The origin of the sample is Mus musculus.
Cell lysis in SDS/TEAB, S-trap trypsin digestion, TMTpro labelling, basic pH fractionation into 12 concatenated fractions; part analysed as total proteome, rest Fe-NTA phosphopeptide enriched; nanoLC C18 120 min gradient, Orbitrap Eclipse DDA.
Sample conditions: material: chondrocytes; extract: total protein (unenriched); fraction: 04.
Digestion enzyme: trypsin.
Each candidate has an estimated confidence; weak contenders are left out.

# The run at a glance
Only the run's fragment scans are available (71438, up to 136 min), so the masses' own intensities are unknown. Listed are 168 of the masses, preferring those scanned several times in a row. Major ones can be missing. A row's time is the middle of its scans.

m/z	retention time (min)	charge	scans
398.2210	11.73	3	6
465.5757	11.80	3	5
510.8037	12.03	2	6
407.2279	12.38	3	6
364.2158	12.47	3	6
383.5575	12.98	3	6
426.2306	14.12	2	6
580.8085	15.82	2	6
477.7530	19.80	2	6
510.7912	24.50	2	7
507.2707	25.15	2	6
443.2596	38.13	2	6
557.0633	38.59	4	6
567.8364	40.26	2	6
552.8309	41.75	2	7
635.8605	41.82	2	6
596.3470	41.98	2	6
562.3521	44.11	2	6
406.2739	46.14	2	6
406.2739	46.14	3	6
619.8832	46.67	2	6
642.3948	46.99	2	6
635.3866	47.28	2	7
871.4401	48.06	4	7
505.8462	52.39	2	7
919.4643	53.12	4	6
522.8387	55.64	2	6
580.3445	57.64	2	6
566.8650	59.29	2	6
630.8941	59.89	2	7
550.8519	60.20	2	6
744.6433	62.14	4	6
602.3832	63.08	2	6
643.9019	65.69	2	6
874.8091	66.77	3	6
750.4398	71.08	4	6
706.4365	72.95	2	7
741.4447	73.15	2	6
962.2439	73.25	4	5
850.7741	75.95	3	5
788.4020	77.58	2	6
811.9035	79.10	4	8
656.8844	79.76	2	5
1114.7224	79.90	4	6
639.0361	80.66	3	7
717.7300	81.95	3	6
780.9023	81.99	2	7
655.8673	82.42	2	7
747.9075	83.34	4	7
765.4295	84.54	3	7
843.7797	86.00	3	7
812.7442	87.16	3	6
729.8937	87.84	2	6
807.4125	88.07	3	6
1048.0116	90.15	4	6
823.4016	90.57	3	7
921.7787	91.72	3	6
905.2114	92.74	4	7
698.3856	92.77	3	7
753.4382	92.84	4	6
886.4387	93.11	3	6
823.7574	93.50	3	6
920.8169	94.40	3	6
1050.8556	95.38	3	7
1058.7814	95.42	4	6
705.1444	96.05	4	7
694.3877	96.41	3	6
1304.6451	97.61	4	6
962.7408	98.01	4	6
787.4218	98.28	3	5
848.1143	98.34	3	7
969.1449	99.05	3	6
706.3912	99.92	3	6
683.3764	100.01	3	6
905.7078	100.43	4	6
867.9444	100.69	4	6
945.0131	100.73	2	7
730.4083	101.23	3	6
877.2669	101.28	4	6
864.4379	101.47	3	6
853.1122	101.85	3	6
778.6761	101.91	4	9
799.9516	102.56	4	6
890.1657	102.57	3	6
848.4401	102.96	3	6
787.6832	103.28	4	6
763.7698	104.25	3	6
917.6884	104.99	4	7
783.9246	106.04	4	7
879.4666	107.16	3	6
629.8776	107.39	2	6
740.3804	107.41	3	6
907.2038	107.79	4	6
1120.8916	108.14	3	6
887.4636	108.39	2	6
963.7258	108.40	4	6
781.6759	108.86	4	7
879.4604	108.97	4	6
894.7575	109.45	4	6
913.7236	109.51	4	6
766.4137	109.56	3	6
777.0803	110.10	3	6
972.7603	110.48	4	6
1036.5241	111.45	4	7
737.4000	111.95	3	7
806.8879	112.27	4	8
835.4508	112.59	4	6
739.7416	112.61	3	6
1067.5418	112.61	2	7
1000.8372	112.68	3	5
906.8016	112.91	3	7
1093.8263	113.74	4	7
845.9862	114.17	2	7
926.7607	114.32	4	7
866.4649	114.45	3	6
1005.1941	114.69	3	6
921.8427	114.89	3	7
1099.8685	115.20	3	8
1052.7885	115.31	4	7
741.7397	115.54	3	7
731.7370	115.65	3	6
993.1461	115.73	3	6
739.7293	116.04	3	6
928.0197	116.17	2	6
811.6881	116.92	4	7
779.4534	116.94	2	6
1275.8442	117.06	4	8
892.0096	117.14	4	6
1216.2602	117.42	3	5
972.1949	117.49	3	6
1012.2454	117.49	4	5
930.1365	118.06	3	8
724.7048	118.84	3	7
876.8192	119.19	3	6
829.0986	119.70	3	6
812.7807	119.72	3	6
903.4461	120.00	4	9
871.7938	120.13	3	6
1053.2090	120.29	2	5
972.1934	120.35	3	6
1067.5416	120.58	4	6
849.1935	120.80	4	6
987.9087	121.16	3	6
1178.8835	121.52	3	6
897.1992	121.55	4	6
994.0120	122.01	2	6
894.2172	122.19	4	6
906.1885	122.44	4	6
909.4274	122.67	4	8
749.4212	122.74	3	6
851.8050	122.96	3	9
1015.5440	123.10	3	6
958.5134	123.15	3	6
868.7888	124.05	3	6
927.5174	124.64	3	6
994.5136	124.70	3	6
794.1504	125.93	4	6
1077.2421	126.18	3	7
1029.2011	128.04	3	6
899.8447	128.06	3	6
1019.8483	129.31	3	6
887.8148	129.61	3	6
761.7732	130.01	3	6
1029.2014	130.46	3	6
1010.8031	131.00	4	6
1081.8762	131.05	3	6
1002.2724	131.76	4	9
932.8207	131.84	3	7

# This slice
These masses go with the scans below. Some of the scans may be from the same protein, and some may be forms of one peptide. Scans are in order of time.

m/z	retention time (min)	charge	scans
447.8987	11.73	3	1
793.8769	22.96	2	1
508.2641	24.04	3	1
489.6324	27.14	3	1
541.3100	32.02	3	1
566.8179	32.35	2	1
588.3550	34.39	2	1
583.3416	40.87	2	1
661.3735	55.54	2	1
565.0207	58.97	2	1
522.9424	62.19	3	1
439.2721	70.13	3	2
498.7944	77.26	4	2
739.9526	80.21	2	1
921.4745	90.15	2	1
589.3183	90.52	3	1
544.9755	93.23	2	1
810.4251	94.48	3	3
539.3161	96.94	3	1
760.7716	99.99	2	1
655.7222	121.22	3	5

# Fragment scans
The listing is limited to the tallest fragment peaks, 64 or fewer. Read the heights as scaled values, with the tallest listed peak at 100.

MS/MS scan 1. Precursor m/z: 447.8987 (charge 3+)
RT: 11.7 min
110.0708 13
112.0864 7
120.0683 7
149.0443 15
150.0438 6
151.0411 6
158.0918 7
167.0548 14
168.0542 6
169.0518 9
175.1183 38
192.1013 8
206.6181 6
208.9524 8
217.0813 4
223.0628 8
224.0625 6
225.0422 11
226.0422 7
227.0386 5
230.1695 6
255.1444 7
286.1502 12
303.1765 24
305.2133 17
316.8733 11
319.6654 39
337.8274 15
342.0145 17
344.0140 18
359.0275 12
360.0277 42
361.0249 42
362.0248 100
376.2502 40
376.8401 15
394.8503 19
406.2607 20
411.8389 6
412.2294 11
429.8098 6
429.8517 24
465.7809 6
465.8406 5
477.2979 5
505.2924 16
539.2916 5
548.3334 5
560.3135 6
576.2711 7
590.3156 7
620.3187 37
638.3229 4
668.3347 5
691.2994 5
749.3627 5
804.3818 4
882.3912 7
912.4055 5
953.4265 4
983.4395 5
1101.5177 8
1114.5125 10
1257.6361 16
Best match: unassigned

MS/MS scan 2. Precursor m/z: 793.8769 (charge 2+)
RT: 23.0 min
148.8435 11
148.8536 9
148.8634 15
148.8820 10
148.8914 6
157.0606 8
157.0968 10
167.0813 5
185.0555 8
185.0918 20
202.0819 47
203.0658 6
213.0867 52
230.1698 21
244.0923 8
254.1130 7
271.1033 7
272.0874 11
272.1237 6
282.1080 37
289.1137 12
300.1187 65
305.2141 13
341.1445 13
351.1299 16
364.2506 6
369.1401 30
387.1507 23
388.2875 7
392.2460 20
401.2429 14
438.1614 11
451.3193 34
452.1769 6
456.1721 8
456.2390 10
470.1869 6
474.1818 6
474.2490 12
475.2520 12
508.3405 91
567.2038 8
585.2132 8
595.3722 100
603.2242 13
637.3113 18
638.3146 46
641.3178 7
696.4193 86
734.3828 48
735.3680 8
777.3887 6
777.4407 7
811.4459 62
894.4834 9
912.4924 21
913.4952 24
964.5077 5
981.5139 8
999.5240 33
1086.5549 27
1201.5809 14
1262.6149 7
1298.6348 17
Best match: SNSPDSSTDTSGK[TMTpro]
Match probability: 99%
From: Poly(A) RNA polymerase, mitochondrial (Mtpap, Q9D0D3)
Assigned peaks: {"internal SP-CO": 157.0968, "internal SP-H2O": 167.0813, "b2-NH3": 185.0555, "internal SP": 185.0918, "b2": 202.0819, "internal DS": 203.0658, "internal PD": 213.0867, "b3-H2O": 271.1033, "b3-NH3": 272.0874, "internal SPD-H2O": 282.1080, "b3": 289.1137, "internal SPD": 300.1187, "whole tag": 305.2141, "b4-NH3": 369.1401, "internal SPDS": 387.1507, "y1": 451.3193, "y2": 508.3405, "y3": 595.3722, "internal PDSSTD": 603.2242, "y4": 696.4193, "y5": 811.4459, "y6-H2O": 894.4834, "y6": 912.4924, "y6 isotope": 913.4952, "y7-H2O": 981.5139, "y7": 999.5240, "y8": 1086.5549, "y9": 1201.5809, "y10": 1298.6348}

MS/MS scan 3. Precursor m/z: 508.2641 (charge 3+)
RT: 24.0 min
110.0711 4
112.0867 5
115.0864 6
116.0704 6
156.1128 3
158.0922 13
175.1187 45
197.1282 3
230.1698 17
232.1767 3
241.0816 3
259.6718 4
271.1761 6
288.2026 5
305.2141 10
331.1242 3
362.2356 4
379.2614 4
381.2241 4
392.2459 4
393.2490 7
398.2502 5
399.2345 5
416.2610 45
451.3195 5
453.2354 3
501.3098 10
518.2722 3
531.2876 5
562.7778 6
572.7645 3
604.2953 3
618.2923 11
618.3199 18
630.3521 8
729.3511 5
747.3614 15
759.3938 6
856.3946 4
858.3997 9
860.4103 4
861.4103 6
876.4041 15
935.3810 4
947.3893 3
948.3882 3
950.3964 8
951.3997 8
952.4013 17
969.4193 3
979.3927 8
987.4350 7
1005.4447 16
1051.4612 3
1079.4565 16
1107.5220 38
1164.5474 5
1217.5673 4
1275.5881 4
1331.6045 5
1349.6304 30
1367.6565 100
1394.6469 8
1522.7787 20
Best match: [TMTpro]-GREEESDQIR
Match probability: 99%
From: Pre-mRNA-splicing factor ATP-dependent RNA helicase PRP16 (Dhx38, Q80X98)
Assigned peaks: {"immonium R-NH3": 112.0867, "y1-NH3": 158.0922, "y1": 175.1187, "b2(2+)": 259.6718, "y2-NH3": 271.1761, "y2": 288.2026, "whole tag": 305.2141, "internal SDQ": 331.1242, "b1": 362.2356, "y3-H2O": 398.2502, "y3-NH3": 399.2345, "y3": 416.2610, "b5(2+)": 453.2354, "b2-NH3": 501.3098, "y4": 531.2876, "y9-NH3(2+)": 572.7645, "b8(2+)": 618.2923, "y5": 618.3199, "b3-NH3": 630.3521, "y6-H2O": 729.3511, "y6": 747.3614, "b4-NH3": 759.3938, "y7-H2O": 858.3997, "y7": 876.4041, "y8-H2O": 987.4350, "y8": 1005.4447, "b7": 1107.5220, "b8-H2O": 1217.5673, "p": 1522.7787}

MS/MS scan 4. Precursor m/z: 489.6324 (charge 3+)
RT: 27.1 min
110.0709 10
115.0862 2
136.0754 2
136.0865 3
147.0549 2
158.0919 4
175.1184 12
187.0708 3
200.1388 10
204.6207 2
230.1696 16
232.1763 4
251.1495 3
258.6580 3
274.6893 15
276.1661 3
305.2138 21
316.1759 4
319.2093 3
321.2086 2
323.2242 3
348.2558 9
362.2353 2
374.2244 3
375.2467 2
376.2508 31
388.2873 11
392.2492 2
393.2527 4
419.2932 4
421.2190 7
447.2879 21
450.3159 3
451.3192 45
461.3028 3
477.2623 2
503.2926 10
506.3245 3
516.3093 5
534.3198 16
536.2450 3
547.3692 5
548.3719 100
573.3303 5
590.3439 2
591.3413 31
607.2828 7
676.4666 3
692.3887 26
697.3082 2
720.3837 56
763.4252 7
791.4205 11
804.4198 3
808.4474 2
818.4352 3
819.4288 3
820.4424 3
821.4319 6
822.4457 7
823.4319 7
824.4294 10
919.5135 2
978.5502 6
Best match: [TMTpro]-AGSATGAVPK[TMTpro]
Match probability: 98%
From: Armadillo repeat-containing X-linked protein 2 (Armcx2, Q6A058)
Assigned peaks: {"y2(2+)": 274.6893, "whole tag": 305.2138, "a1": 348.2558, "b1": 376.2508, "y1": 451.3192, "y2": 548.3719, "b4-H2O": 573.3303, "b4": 591.3413, "b5": 692.3887, "b7": 820.4424, "b8": 919.5135}

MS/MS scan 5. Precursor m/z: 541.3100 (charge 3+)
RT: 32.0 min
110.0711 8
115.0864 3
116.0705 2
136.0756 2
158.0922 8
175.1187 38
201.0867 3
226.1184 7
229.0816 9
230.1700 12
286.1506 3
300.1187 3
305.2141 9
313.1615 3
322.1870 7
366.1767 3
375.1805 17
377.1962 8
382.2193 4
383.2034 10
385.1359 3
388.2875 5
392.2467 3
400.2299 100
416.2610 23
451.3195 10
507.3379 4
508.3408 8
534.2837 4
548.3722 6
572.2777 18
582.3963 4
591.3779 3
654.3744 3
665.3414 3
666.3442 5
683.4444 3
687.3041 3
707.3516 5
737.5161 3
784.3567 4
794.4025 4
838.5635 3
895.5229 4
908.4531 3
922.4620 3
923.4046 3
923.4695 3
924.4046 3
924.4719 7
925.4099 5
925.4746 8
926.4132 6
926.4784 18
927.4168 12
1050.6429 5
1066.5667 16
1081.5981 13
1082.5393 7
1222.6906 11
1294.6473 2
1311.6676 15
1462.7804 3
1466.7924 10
Best match: [TMTpro]-K[TMTpro]TPN[Deamidated]GDPQR
Match probability: 99%
From: Ubiquitin carboxyl-terminal hydrolase 36 (Usp36, B1AQJ2)
Assigned peaks: {"y1-NH3": 158.0922, "y1": 175.1187, "y2-NH3": 286.1506, "whole tag": 305.2141, "y3-H2O": 382.2193, "y3-NH3": 383.2034, "internal PN[Deamidated]GD": 385.1359, "y3": 400.2299, "y5": 572.2777, "y6": 687.3041, "b1": 737.5161, "y7": 784.3567, "b2": 838.5635, "b4": 1050.6429, "b6": 1222.6906}

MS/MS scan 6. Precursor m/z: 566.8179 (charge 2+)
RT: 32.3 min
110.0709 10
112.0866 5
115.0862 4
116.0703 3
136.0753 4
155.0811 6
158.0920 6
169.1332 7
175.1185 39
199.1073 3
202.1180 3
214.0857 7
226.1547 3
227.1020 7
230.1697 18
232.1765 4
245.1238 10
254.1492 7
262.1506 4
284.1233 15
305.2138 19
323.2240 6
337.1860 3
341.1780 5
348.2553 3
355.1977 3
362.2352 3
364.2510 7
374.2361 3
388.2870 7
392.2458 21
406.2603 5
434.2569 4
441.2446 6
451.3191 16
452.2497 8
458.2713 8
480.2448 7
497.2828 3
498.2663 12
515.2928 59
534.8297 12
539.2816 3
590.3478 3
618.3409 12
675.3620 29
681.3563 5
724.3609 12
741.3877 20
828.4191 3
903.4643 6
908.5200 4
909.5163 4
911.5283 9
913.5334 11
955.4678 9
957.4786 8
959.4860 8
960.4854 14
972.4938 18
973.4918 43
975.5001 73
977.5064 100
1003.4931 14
Best match: [TMTpro]-SPEGPVSR
Match probability: 98%
From: Ubiquitin carboxyl-terminal hydrolase 36 (Usp36, B1AQJ2)
Assigned peaks: {"immonium R-NH3": 112.0866, "y1-NH3": 158.0920, "y1": 175.1185, "y2-NH3": 245.1238, "internal GPV": 254.1492, "y2": 262.1506, "internal PEG": 284.1233, "whole tag": 305.2138, "a1": 364.2510, "b1": 392.2458, "y4-NH3": 441.2446, "y4": 458.2713, "internal PEGPV": 480.2448, "y5-H2O": 497.2828, "y5-NH3": 498.2663, "y5": 515.2928, "a3": 590.3478, "b3": 618.3409, "b4": 675.3620, "y7-NH3": 724.3609, "y7": 741.3877}

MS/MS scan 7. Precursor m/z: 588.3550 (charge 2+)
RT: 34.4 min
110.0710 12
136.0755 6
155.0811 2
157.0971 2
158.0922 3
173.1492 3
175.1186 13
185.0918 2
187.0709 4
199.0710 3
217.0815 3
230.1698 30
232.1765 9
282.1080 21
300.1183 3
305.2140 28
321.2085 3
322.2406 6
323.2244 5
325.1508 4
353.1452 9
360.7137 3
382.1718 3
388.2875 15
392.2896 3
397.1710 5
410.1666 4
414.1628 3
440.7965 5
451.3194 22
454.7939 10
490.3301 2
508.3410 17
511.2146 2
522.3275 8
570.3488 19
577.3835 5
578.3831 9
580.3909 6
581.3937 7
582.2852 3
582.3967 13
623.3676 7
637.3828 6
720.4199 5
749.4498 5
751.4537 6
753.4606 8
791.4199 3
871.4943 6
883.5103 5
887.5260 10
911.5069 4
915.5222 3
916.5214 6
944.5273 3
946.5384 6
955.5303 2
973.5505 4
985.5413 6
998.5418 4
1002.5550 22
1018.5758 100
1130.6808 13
Best match: unassigned

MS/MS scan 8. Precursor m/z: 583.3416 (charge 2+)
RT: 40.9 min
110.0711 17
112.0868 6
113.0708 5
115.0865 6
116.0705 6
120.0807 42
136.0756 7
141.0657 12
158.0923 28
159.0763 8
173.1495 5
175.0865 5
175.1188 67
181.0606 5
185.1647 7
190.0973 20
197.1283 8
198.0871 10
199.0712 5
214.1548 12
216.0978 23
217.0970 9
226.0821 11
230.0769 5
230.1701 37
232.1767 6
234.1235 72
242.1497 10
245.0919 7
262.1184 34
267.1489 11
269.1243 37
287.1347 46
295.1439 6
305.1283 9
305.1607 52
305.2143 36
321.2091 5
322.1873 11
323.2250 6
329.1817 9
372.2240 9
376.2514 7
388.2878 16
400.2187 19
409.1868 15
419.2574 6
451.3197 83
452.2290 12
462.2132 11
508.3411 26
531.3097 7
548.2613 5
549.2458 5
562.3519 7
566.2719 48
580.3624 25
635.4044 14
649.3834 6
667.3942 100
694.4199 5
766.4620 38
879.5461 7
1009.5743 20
Best match: ASQLVSEK[TMTpro]
Match probability: 99%
From: Endophilin-A2 (Sh3gl1, Q62419)
Assigned peaks: {"b2-H2O": 141.0657, "b2": 159.0763, "b3-H2O": 269.1243, "b3": 287.1347, "whole tag": 305.2143, "internal SQL": 329.1817, "a4": 372.2240, "b4": 400.2187, "y1": 451.3197, "y2-H2O": 562.3519, "y2": 580.3624, "y3-H2O": 649.3834, "y3": 667.3942, "y4": 766.4620, "y5": 879.5461}

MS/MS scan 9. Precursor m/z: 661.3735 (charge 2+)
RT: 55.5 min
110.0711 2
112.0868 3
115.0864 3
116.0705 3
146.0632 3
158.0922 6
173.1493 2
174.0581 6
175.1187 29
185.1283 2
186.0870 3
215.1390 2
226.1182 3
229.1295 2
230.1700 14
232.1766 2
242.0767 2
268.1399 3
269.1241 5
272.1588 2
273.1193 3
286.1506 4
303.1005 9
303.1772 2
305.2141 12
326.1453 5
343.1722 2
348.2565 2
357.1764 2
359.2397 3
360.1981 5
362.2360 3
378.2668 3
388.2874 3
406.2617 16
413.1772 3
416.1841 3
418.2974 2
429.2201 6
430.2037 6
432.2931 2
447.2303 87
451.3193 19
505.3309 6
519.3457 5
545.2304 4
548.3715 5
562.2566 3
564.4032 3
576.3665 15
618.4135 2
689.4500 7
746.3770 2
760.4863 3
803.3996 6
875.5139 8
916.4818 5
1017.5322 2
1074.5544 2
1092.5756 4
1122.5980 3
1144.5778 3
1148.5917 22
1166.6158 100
Best match: [TMTpro]-TLGLADSGQR
Match probability: 99%
From: Plasma membrane ascorbate-dependent reductase CYBRD1 (Cybrd1, Q925G2)
Assigned peaks: {"immonium R-NH3": 112.0868, "y1-NH3": 158.0922, "y1": 175.1187, "internal LA": 185.1283, "internal GQ": 186.0870, "y5-NH3(2+)": 273.1193, "y2-NH3": 286.1506, "y2": 303.1772, "whole tag": 305.2141, "y3-NH3": 343.1722, "internal GLAD": 357.1764, "y3": 360.1981, "a1": 378.2668, "b1": 406.2617, "y4-H2O": 429.2201, "y4-NH3": 430.2037, "y4": 447.2303, "b2": 519.3457, "y5-NH3": 545.2304, "a3": 548.3715, "y5": 562.2566, "b3": 576.3665, "b4": 689.4500, "y7": 746.3770, "b5": 760.4863, "y8": 803.3996, "b6": 875.5139, "y9": 916.4818}

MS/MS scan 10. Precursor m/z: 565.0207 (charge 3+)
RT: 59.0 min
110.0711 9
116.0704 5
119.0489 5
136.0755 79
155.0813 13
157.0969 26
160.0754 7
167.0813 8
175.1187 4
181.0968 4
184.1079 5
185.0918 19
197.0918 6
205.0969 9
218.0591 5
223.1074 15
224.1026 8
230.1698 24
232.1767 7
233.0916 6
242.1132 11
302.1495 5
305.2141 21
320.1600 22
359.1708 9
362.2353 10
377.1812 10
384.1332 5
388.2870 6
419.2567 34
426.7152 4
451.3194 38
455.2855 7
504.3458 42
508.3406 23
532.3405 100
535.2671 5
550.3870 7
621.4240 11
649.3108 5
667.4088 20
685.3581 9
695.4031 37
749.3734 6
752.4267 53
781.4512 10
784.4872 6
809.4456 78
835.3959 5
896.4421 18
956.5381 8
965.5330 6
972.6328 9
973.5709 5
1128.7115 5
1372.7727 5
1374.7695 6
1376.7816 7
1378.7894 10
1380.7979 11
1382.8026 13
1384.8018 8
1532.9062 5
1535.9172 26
Best match: [TMTpro]-K[TMTpro]GDYLGK[TMTpro]
Match probability: 80%
From: CTP synthase 1 (Ctps1, P70698), if the peptide is right
Assigned peaks: {"immonium Y": 136.0755, "whole tag": 305.2141, "y1": 451.3194, "b3(2+)": 455.2855, "y2": 508.3406, "y3": 621.4240, "y4": 784.4872, "y6": 956.5381}

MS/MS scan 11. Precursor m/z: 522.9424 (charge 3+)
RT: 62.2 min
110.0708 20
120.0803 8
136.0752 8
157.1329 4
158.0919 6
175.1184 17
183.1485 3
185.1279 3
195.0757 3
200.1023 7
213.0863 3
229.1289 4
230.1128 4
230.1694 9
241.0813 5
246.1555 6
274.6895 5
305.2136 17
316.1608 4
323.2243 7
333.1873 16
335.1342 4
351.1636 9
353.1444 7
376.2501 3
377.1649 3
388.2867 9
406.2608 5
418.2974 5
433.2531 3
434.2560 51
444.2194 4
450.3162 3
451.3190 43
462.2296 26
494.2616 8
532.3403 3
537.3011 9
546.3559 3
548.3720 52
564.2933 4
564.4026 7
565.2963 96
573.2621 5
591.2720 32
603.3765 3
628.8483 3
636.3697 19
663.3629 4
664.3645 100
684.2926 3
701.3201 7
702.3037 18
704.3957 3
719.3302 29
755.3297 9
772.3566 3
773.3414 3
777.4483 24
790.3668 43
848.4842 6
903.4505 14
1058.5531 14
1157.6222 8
Best match: [TMTpro]-EMVLAQEESAR
Match probability: 99%
From: ELKS/Rab6-interacting/CAST family member 1 (Erc1, Q99MI1)
Assigned peaks: {"internal LA-CO": 157.1329, "y1-NH3": 158.0919, "y1": 175.1184, "internal LA": 185.1279, "internal AQ": 200.1023, "y2-NH3": 229.1289, "y2": 246.1555, "whole tag": 305.2136, "y3-NH3": 316.1608, "y3": 333.1873, "y6-H2O(2+)": 351.1636, "a1": 406.2608, "b1": 434.2560, "y4-H2O": 444.2194, "y4": 462.2296, "a2": 537.3011, "b2": 565.2963, "y5-H2O": 573.2621, "y5": 591.2720, "a3": 636.3697, "b3": 664.3645, "y6-H2O": 701.3201, "y6-NH3": 702.3037, "y6": 719.3302, "y7-H2O": 772.3566, "y7-NH3": 773.3414, "b4": 777.4483, "y7": 790.3668, "b5": 848.4842, "y8": 903.4505}

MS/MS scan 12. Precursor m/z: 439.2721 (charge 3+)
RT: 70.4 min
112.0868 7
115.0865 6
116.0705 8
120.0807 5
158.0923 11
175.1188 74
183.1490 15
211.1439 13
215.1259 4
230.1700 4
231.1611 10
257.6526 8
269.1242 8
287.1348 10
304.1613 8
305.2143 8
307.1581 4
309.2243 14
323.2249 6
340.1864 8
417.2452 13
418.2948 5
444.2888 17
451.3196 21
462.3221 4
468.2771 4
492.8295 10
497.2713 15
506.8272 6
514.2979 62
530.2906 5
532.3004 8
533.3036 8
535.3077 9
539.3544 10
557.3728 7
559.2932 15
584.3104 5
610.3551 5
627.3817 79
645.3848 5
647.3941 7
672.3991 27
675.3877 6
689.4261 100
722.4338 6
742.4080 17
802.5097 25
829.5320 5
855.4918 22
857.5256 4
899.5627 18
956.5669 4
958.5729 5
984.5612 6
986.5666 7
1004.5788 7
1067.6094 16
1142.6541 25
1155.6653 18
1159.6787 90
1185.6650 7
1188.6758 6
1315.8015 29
Best match: [TMTpro]-RLDLPIER
Match probability: 99%
From: CTP synthase 1 (Ctps1, P70698)
Assigned peaks: {"immonium R-NH3": 112.0868, "y1-NH3": 158.0923, "y1": 175.1188, "internal LP-CO": 183.1490, "internal LP": 211.1439, "b1(2+)": 231.1611, "y4(2+)": 257.6526, "y2-NH3": 287.1348, "y2": 304.1613, "whole tag": 305.2143, "internal PIE": 340.1864, "y3": 417.2452, "y4-NH3": 497.2713, "b6(2+)": 506.8272, "y4": 514.2979, "b2-NH3": 557.3728, "y5-NH3": 610.3551, "y5": 627.3817, "b3-NH3": 672.3991, "b3": 689.4261, "y6": 742.4080, "b4": 802.5097, "y7": 855.4918, "b5": 899.5627, "p": 1315.8015}

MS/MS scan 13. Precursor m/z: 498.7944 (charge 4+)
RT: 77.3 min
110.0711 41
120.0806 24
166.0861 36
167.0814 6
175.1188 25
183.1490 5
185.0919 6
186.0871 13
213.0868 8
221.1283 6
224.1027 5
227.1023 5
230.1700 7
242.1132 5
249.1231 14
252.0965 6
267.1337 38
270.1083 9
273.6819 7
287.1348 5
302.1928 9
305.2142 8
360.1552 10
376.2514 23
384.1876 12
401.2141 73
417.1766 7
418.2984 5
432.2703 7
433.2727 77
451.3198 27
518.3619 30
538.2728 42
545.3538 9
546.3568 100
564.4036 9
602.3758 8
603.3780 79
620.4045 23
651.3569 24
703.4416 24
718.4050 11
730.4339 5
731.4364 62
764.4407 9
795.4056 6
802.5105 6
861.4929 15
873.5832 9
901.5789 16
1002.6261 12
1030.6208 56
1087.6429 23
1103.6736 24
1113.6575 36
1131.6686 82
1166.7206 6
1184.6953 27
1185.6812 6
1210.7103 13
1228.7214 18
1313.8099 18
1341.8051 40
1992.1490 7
Best match: [TMTpro]-LREVVETPLLHPER
Match probability: 99%
From: 26S proteasome regulatory subunit 7 (Psmc2, P46471)
Assigned peaks: {"immonium H": 110.0711, "y1": 175.1188, "y2-NH3": 287.1348, "whole tag": 305.2142, "y3-NH3": 384.1876, "y3": 401.2141, "b1": 418.2984, "y4": 538.2728, "y5": 651.3569, "b3": 703.4416, "y6": 764.4407, "b4": 802.5105, "y7": 861.4929, "a5": 873.5832, "b5": 901.5789, "a6": 1002.6261, "b6": 1030.6208, "a7": 1103.6736, "b7-H2O": 1113.6575, "b7": 1131.6686, "b8-H2O": 1210.7103, "b8": 1228.7214, "a9": 1313.8099, "b9": 1341.8051, "p": 1992.1490}

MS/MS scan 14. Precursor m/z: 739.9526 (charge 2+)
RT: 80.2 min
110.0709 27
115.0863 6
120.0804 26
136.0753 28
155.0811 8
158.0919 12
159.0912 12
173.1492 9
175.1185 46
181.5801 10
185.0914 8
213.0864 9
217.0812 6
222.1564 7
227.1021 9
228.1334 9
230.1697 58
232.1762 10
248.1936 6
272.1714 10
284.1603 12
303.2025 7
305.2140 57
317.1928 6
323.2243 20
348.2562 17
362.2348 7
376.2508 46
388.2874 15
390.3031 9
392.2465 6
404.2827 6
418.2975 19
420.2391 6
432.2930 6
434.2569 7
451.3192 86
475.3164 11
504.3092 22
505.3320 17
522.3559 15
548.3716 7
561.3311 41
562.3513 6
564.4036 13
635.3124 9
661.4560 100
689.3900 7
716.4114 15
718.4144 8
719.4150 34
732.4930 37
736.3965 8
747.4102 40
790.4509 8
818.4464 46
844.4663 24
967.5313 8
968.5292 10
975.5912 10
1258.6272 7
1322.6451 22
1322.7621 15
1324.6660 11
Best match: [TMTpro]-AQGWAPLK[TMTpro]
Match probability: 99%
From: Copine-1 (Cpne1, Q8C166)
Assigned peaks: {"immonium W": 159.0912, "whole tag": 305.2140, "a1": 348.2562, "b1": 376.2508, "y1": 451.3192, "b2": 504.3092, "b3": 561.3311, "y2": 564.4036, "y3": 661.4560, "a4": 719.4150, "y4": 732.4930, "b4": 747.4102, "a5": 790.4509, "b5": 818.4464, "y6": 975.5912}

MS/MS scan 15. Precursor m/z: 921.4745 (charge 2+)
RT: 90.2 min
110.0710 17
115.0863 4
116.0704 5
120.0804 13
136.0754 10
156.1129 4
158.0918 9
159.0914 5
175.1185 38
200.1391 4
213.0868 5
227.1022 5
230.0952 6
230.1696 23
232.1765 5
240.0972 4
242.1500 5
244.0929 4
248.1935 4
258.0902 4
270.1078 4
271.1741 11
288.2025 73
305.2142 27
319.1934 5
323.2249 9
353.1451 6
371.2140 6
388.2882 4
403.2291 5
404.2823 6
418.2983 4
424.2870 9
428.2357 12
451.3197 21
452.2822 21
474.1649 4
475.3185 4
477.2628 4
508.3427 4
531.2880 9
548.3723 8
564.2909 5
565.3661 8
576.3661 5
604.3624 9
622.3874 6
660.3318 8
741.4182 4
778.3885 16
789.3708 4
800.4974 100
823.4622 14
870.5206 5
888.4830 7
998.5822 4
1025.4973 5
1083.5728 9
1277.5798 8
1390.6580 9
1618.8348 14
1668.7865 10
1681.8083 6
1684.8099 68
Best match: [TMTpro]-FLGSNVMEEQDLR
Match probability: 99%
From: Ankyrin repeat and SAM domain-containing protein 1A (Anks1a, P59672)
Assigned peaks: {"immonium F": 120.0804, "y1-NH3": 158.0918, "y1": 175.1185, "y2-NH3": 271.1741, "y2": 288.2025, "whole tag": 305.2142, "y3": 403.2291, "a1": 424.2870, "b1": 452.2822, "y4": 531.2880, "b2": 565.3661, "b3": 622.3874, "y5": 660.3318, "y6": 789.3708, "b5": 823.4622, "y11": 1277.5798, "y12": 1390.6580}

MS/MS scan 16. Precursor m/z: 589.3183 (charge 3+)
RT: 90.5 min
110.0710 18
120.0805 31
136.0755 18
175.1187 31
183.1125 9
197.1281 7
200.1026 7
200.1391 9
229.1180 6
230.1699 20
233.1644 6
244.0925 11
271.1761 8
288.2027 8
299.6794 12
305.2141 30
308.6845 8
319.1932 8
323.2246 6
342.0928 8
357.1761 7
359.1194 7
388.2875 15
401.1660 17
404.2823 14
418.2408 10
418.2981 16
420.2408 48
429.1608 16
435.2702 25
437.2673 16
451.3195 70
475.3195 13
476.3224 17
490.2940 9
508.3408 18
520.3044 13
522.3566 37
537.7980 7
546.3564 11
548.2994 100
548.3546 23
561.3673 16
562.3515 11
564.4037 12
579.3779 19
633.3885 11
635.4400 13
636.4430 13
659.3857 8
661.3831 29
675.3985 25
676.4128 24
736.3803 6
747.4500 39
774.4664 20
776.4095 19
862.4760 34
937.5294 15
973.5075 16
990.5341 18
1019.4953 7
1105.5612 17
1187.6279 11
Best match: [TMTpro]-DQIDQDAQIFIR
Match probability: 99%
From: Syntaxin-18 (Stx18, Q8VDS8)
Assigned peaks: {"immonium F": 120.0805, "y1": 175.1187, "internal AQ": 200.1026, "internal ID": 229.1180, "internal DQ": 244.0925, "y2-NH3": 271.1761, "y2": 288.2027, "whole tag": 305.2141, "internal QID": 357.1761, "internal DQD": 359.1194, "y3-NH3": 418.2408, "b1": 420.2408, "y3": 435.2702, "a2": 520.3044, "b2": 548.2994, "y4": 548.3546, "a3": 633.3885, "y5-NH3": 659.3857, "b3": 661.3831, "y5": 676.4128, "y6": 747.4500, "b4": 776.4095, "y7": 862.4760, "y8-NH3": 973.5075, "y8": 990.5341, "b6": 1019.4953, "y9": 1105.5612}

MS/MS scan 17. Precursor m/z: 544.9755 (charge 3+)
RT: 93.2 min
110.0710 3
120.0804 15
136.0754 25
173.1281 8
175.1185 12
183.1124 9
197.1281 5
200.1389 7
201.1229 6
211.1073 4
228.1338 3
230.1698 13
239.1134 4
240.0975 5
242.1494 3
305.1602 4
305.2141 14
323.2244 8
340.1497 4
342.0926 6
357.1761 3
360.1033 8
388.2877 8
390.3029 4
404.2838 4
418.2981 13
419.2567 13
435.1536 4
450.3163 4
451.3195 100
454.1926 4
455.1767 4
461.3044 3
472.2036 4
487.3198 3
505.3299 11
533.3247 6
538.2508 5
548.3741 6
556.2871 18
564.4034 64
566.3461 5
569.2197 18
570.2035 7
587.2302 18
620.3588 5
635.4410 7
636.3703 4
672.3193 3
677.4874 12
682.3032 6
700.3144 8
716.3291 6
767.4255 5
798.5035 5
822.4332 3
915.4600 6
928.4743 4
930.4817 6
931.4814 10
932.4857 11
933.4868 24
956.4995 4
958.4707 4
Best match: QVEDDIQQLLK[TMTpro]
Match probability: 99%
From: 26S proteasome regulatory subunit 7 (Psmc2, P46471)
Assigned peaks: {"a2": 200.1389, "b2-NH3": 211.1073, "b2": 228.1338, "internal IQ": 242.1494, "whole tag": 305.2141, "b3-NH3": 340.1497, "internal EDD-H2O": 342.0926, "b3": 357.1761, "internal EDD": 360.1033, "y1": 451.3195, "b4-H2O": 454.1926, "b4-NH3": 455.1767, "b4": 472.2036, "y2": 564.4034, "b5-H2O": 569.2197, "b5-NH3": 570.2035, "b5": 587.2302, "a6": 672.3193, "y3": 677.4874, "b6-H2O": 682.3032, "b6": 700.3144}

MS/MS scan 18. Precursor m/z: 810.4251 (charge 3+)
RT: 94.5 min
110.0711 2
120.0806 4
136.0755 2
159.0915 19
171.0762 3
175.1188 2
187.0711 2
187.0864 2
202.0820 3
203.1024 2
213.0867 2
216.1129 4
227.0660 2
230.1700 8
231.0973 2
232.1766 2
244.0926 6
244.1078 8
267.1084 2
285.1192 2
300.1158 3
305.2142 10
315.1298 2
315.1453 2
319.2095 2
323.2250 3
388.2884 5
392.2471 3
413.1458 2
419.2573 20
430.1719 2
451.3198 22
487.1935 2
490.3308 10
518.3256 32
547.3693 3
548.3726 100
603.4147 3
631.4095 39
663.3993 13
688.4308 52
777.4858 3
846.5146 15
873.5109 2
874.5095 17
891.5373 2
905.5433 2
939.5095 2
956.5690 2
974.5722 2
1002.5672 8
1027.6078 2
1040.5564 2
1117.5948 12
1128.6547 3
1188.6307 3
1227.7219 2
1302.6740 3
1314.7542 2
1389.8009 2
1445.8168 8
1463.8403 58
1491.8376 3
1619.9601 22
Best match: [TMTpro]-NVLGWQDANSTEFDPK[TMTpro]
Match probability: 99%
From: CTP synthase 1 (Ctps1, P70698)
Assigned peaks: {"immonium F": 120.0806, "immonium W": 159.0915, "internal DA": 187.0711, "internal NS": 202.0820, "internal TE-CO": 203.1024, "internal DP": 213.0867, "internal GW-CO": 216.1129, "internal TE": 231.0973, "internal QD": 244.0926, "internal GW": 244.1078, "whole tag": 305.2142, "internal QDA": 315.1298, "internal WQ": 315.1453, "b1": 419.2573, "internal WQD": 430.1719, "y1": 451.3198, "internal GWQD": 487.1935, "a2": 490.3308, "b2": 518.3256, "y2": 548.3726, "a3": 603.4147, "b3": 631.4095, "y3": 663.3993, "b4": 688.4308, "a5": 846.5146, "b5": 874.5095, "y5": 939.5095, "a6": 974.5722, "b6": 1002.5672, "y6": 1040.5564, "b7": 1117.5948, "b8": 1188.6307, "b9": 1302.6740}

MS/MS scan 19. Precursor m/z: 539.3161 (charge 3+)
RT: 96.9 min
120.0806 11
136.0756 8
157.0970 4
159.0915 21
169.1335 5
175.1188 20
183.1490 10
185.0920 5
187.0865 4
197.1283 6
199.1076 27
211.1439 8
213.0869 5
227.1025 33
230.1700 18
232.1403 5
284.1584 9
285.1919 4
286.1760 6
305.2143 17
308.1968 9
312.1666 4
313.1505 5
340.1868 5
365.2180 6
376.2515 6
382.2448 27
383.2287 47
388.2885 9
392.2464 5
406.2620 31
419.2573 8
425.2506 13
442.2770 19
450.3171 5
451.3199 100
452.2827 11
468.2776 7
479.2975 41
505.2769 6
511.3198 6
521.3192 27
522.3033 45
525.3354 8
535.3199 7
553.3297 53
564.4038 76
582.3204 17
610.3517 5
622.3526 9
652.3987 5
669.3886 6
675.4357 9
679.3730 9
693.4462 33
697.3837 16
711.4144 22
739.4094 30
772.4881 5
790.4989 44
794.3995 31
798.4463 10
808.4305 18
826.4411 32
Best match: [TMTpro]-TFWSPELK[TMTpro]
Match probability: 99%
From: ELKS/Rab6-interacting/CAST family member 1 (Erc1, Q99MI1) (or a close relative)
Assigned peaks: {"immonium F": 120.0806, "internal SP-CO": 157.0970, "immonium W": 159.0915, "internal SP": 185.0920, "internal PE-CO": 199.1076, "internal PE": 227.1025, "whole tag": 305.2143, "internal PEL": 340.1868, "b1": 406.2620, "y1": 451.3199, "a2": 525.3354, "b2-H2O": 535.3199, "b2": 553.3297, "y2": 564.4038, "y3-H2O": 675.4357, "y3": 693.4462, "a3": 711.4144, "b3": 739.4094, "y4-H2O": 772.4881, "y4": 790.4989, "a4": 798.4463, "b4-H2O": 808.4305, "b4": 826.4411}

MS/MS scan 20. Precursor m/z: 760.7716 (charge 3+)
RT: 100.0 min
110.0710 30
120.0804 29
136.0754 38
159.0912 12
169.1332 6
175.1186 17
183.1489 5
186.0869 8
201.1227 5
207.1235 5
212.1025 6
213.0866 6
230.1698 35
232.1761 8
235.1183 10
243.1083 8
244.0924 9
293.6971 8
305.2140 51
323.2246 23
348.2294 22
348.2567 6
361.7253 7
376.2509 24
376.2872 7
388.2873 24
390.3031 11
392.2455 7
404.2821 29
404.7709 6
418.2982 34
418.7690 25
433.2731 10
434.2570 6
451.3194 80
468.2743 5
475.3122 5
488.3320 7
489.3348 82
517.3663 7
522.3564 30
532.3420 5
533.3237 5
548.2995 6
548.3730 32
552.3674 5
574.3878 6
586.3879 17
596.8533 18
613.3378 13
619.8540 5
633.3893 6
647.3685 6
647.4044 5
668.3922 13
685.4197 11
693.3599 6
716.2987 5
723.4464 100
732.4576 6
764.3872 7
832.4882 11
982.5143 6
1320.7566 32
Best match: [TMTpro]-ALPHLIQDAGQFYAK[TMTpro]
Match probability: 99%
From: DnaJ homolog subfamily C member 1 (Dnajc1, Q61712)
Assigned peaks: {"immonium H": 110.0710, "immonium F": 120.0804, "immonium Y": 136.0754, "internal GQ": 186.0869, "internal PH-CO": 207.1235, "internal PH": 235.1183, "internal QD": 244.0924, "whole tag": 305.2140, "a1": 348.2567, "b1": 376.2509, "b5(2+)": 418.7690, "y1": 451.3194, "b6(2+)": 475.3122, "b2": 489.3348, "y2": 522.3564, "b3": 586.3879, "b8(2+)": 596.8533, "y3-NH3": 668.3922, "y3": 685.4197, "b4": 723.4464, "y4": 832.4882, "b10": 1320.7566}

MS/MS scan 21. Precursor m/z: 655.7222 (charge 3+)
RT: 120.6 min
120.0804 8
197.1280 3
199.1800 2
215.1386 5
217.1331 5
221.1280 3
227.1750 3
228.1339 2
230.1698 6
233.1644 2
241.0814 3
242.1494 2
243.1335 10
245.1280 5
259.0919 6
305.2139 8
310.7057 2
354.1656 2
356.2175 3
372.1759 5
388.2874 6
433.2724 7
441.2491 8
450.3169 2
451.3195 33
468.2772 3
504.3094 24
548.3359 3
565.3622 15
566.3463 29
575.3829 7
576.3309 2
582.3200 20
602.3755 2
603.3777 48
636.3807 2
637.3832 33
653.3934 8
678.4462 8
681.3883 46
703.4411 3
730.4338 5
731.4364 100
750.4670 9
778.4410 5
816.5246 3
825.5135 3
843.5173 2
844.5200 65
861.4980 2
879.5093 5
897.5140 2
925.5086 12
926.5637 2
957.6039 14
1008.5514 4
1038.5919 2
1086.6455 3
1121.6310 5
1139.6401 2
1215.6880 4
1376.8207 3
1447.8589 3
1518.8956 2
Best match: [TMTpro]-QAVQILEELADK[TMTpro]
Match probability: 99%
From: Endophilin-A2 (Sh3gl1, Q62419)
Assigned peaks: {"internal IL-CO": 199.1800, "internal LE-CO": 215.1386, "internal IL": 227.1750, "internal VQ": 228.1339, "internal EE-H2O": 241.0814, "internal QI": 242.1494, "internal LE": 243.1335, "internal EE": 259.0919, "whole tag": 305.2139, "internal LEE-H2O": 354.1656, "internal ILE": 356.2175, "internal LEE": 372.1759, "b1": 433.2724, "y1": 451.3195, "b2": 504.3094, "y2-H2O": 548.3359, "y2": 566.3463, "a3": 575.3829, "b3": 603.3777, "y3": 637.3832, "a4": 703.4411, "b4": 731.4364, "y4": 750.4670, "a5": 816.5246, "b5": 844.5200, "y5-H2O": 861.4980, "y5": 879.5093, "b6": 957.6039, "y6": 1008.5514, "b7": 1086.6455, "y7": 1121.6310, "b8": 1215.6880}

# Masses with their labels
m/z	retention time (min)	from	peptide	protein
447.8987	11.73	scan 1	unknown	-
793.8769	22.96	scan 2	SNSPDSSTDTSGK[TMTpro]	Mtpap
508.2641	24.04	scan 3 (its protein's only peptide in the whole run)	[TMTpro]-GREEESDQIR	Dhx38 (rests on one peptide)
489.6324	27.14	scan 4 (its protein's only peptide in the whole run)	[TMTpro]-AGSATGAVPK[TMTpro]	Armcx2 (rests on one peptide)
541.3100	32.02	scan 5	[TMTpro]-K[TMTpro]TPN[Deamidated]GDPQR	Usp36
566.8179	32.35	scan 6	[TMTpro]-SPEGPVSR	Usp36
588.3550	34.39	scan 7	unknown	-
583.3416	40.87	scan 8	ASQLVSEK[TMTpro]	Sh3gl1
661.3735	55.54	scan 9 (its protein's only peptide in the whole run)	[TMTpro]-TLGLADSGQR	Cybrd1 (rests on one peptide)
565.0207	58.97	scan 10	[TMTpro]-K[TMTpro]GDYLGK[TMTpro] (uncertain)	Ctps1, if the peptide is right
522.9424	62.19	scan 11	[TMTpro]-EMVLAQEESAR	Erc1
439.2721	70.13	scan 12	[TMTpro]-RLDLPIER	Ctps1
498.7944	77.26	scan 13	[TMTpro]-LREVVETPLLHPER	Psmc2
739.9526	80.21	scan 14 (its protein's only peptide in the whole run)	[TMTpro]-AQGWAPLK[TMTpro]	Cpne1 (rests on one peptide)
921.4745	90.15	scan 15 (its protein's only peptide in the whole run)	[TMTpro]-FLGSNVMEEQDLR	Anks1a (rests on one peptide)
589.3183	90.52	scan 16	[TMTpro]-DQIDQDAQIFIR	Stx18
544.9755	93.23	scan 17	QVEDDIQQLLK[TMTpro]	Psmc2
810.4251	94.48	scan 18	[TMTpro]-NVLGWQDANSTEFDPK[TMTpro]	Ctps1
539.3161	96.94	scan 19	[TMTpro]-TFWSPELK[TMTpro]	Erc1 (or a close relative)
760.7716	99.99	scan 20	[TMTpro]-ALPHLIQDAGQFYAK[TMTpro]	Dnajc1
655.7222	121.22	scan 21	[TMTpro]-QAVQILEELADK[TMTpro]	Sh3gl1

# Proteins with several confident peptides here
- Scans 5 and 6: 2 peptides of Ubiquitin carboxyl-terminal hydrolase 36 (Usp36, B1AQJ2). These scans cover residues 429-436 and 806-814 of its 1098 residues.
- Scans 8 and 21: 2 peptides of Endophilin-A2 (Sh3gl1, Q62419). These scans cover residues 13-20 and 228-239 of its 368 residues.
- Scans 11 and 19: 2 peptides of ELKS/Rab6-interacting/CAST family member 1 (Erc1, Q99MI1). These scans cover residues 188-195 and 861-871 of its 1120 residues. 1 of the peptides could also come from a close relative.
- Scans 12 and 18: 2 peptides of CTP synthase 1 (Ctps1, P70698). These scans cover residues 269-276 and 412-427 of its 591 residues. Scan 10 may belong here too.
- Scans 13 and 17: 2 peptides of 26S proteasome regulatory subunit 7 (Psmc2, P46471). These scans cover residues 47-57 and 187-200 of its 433 residues.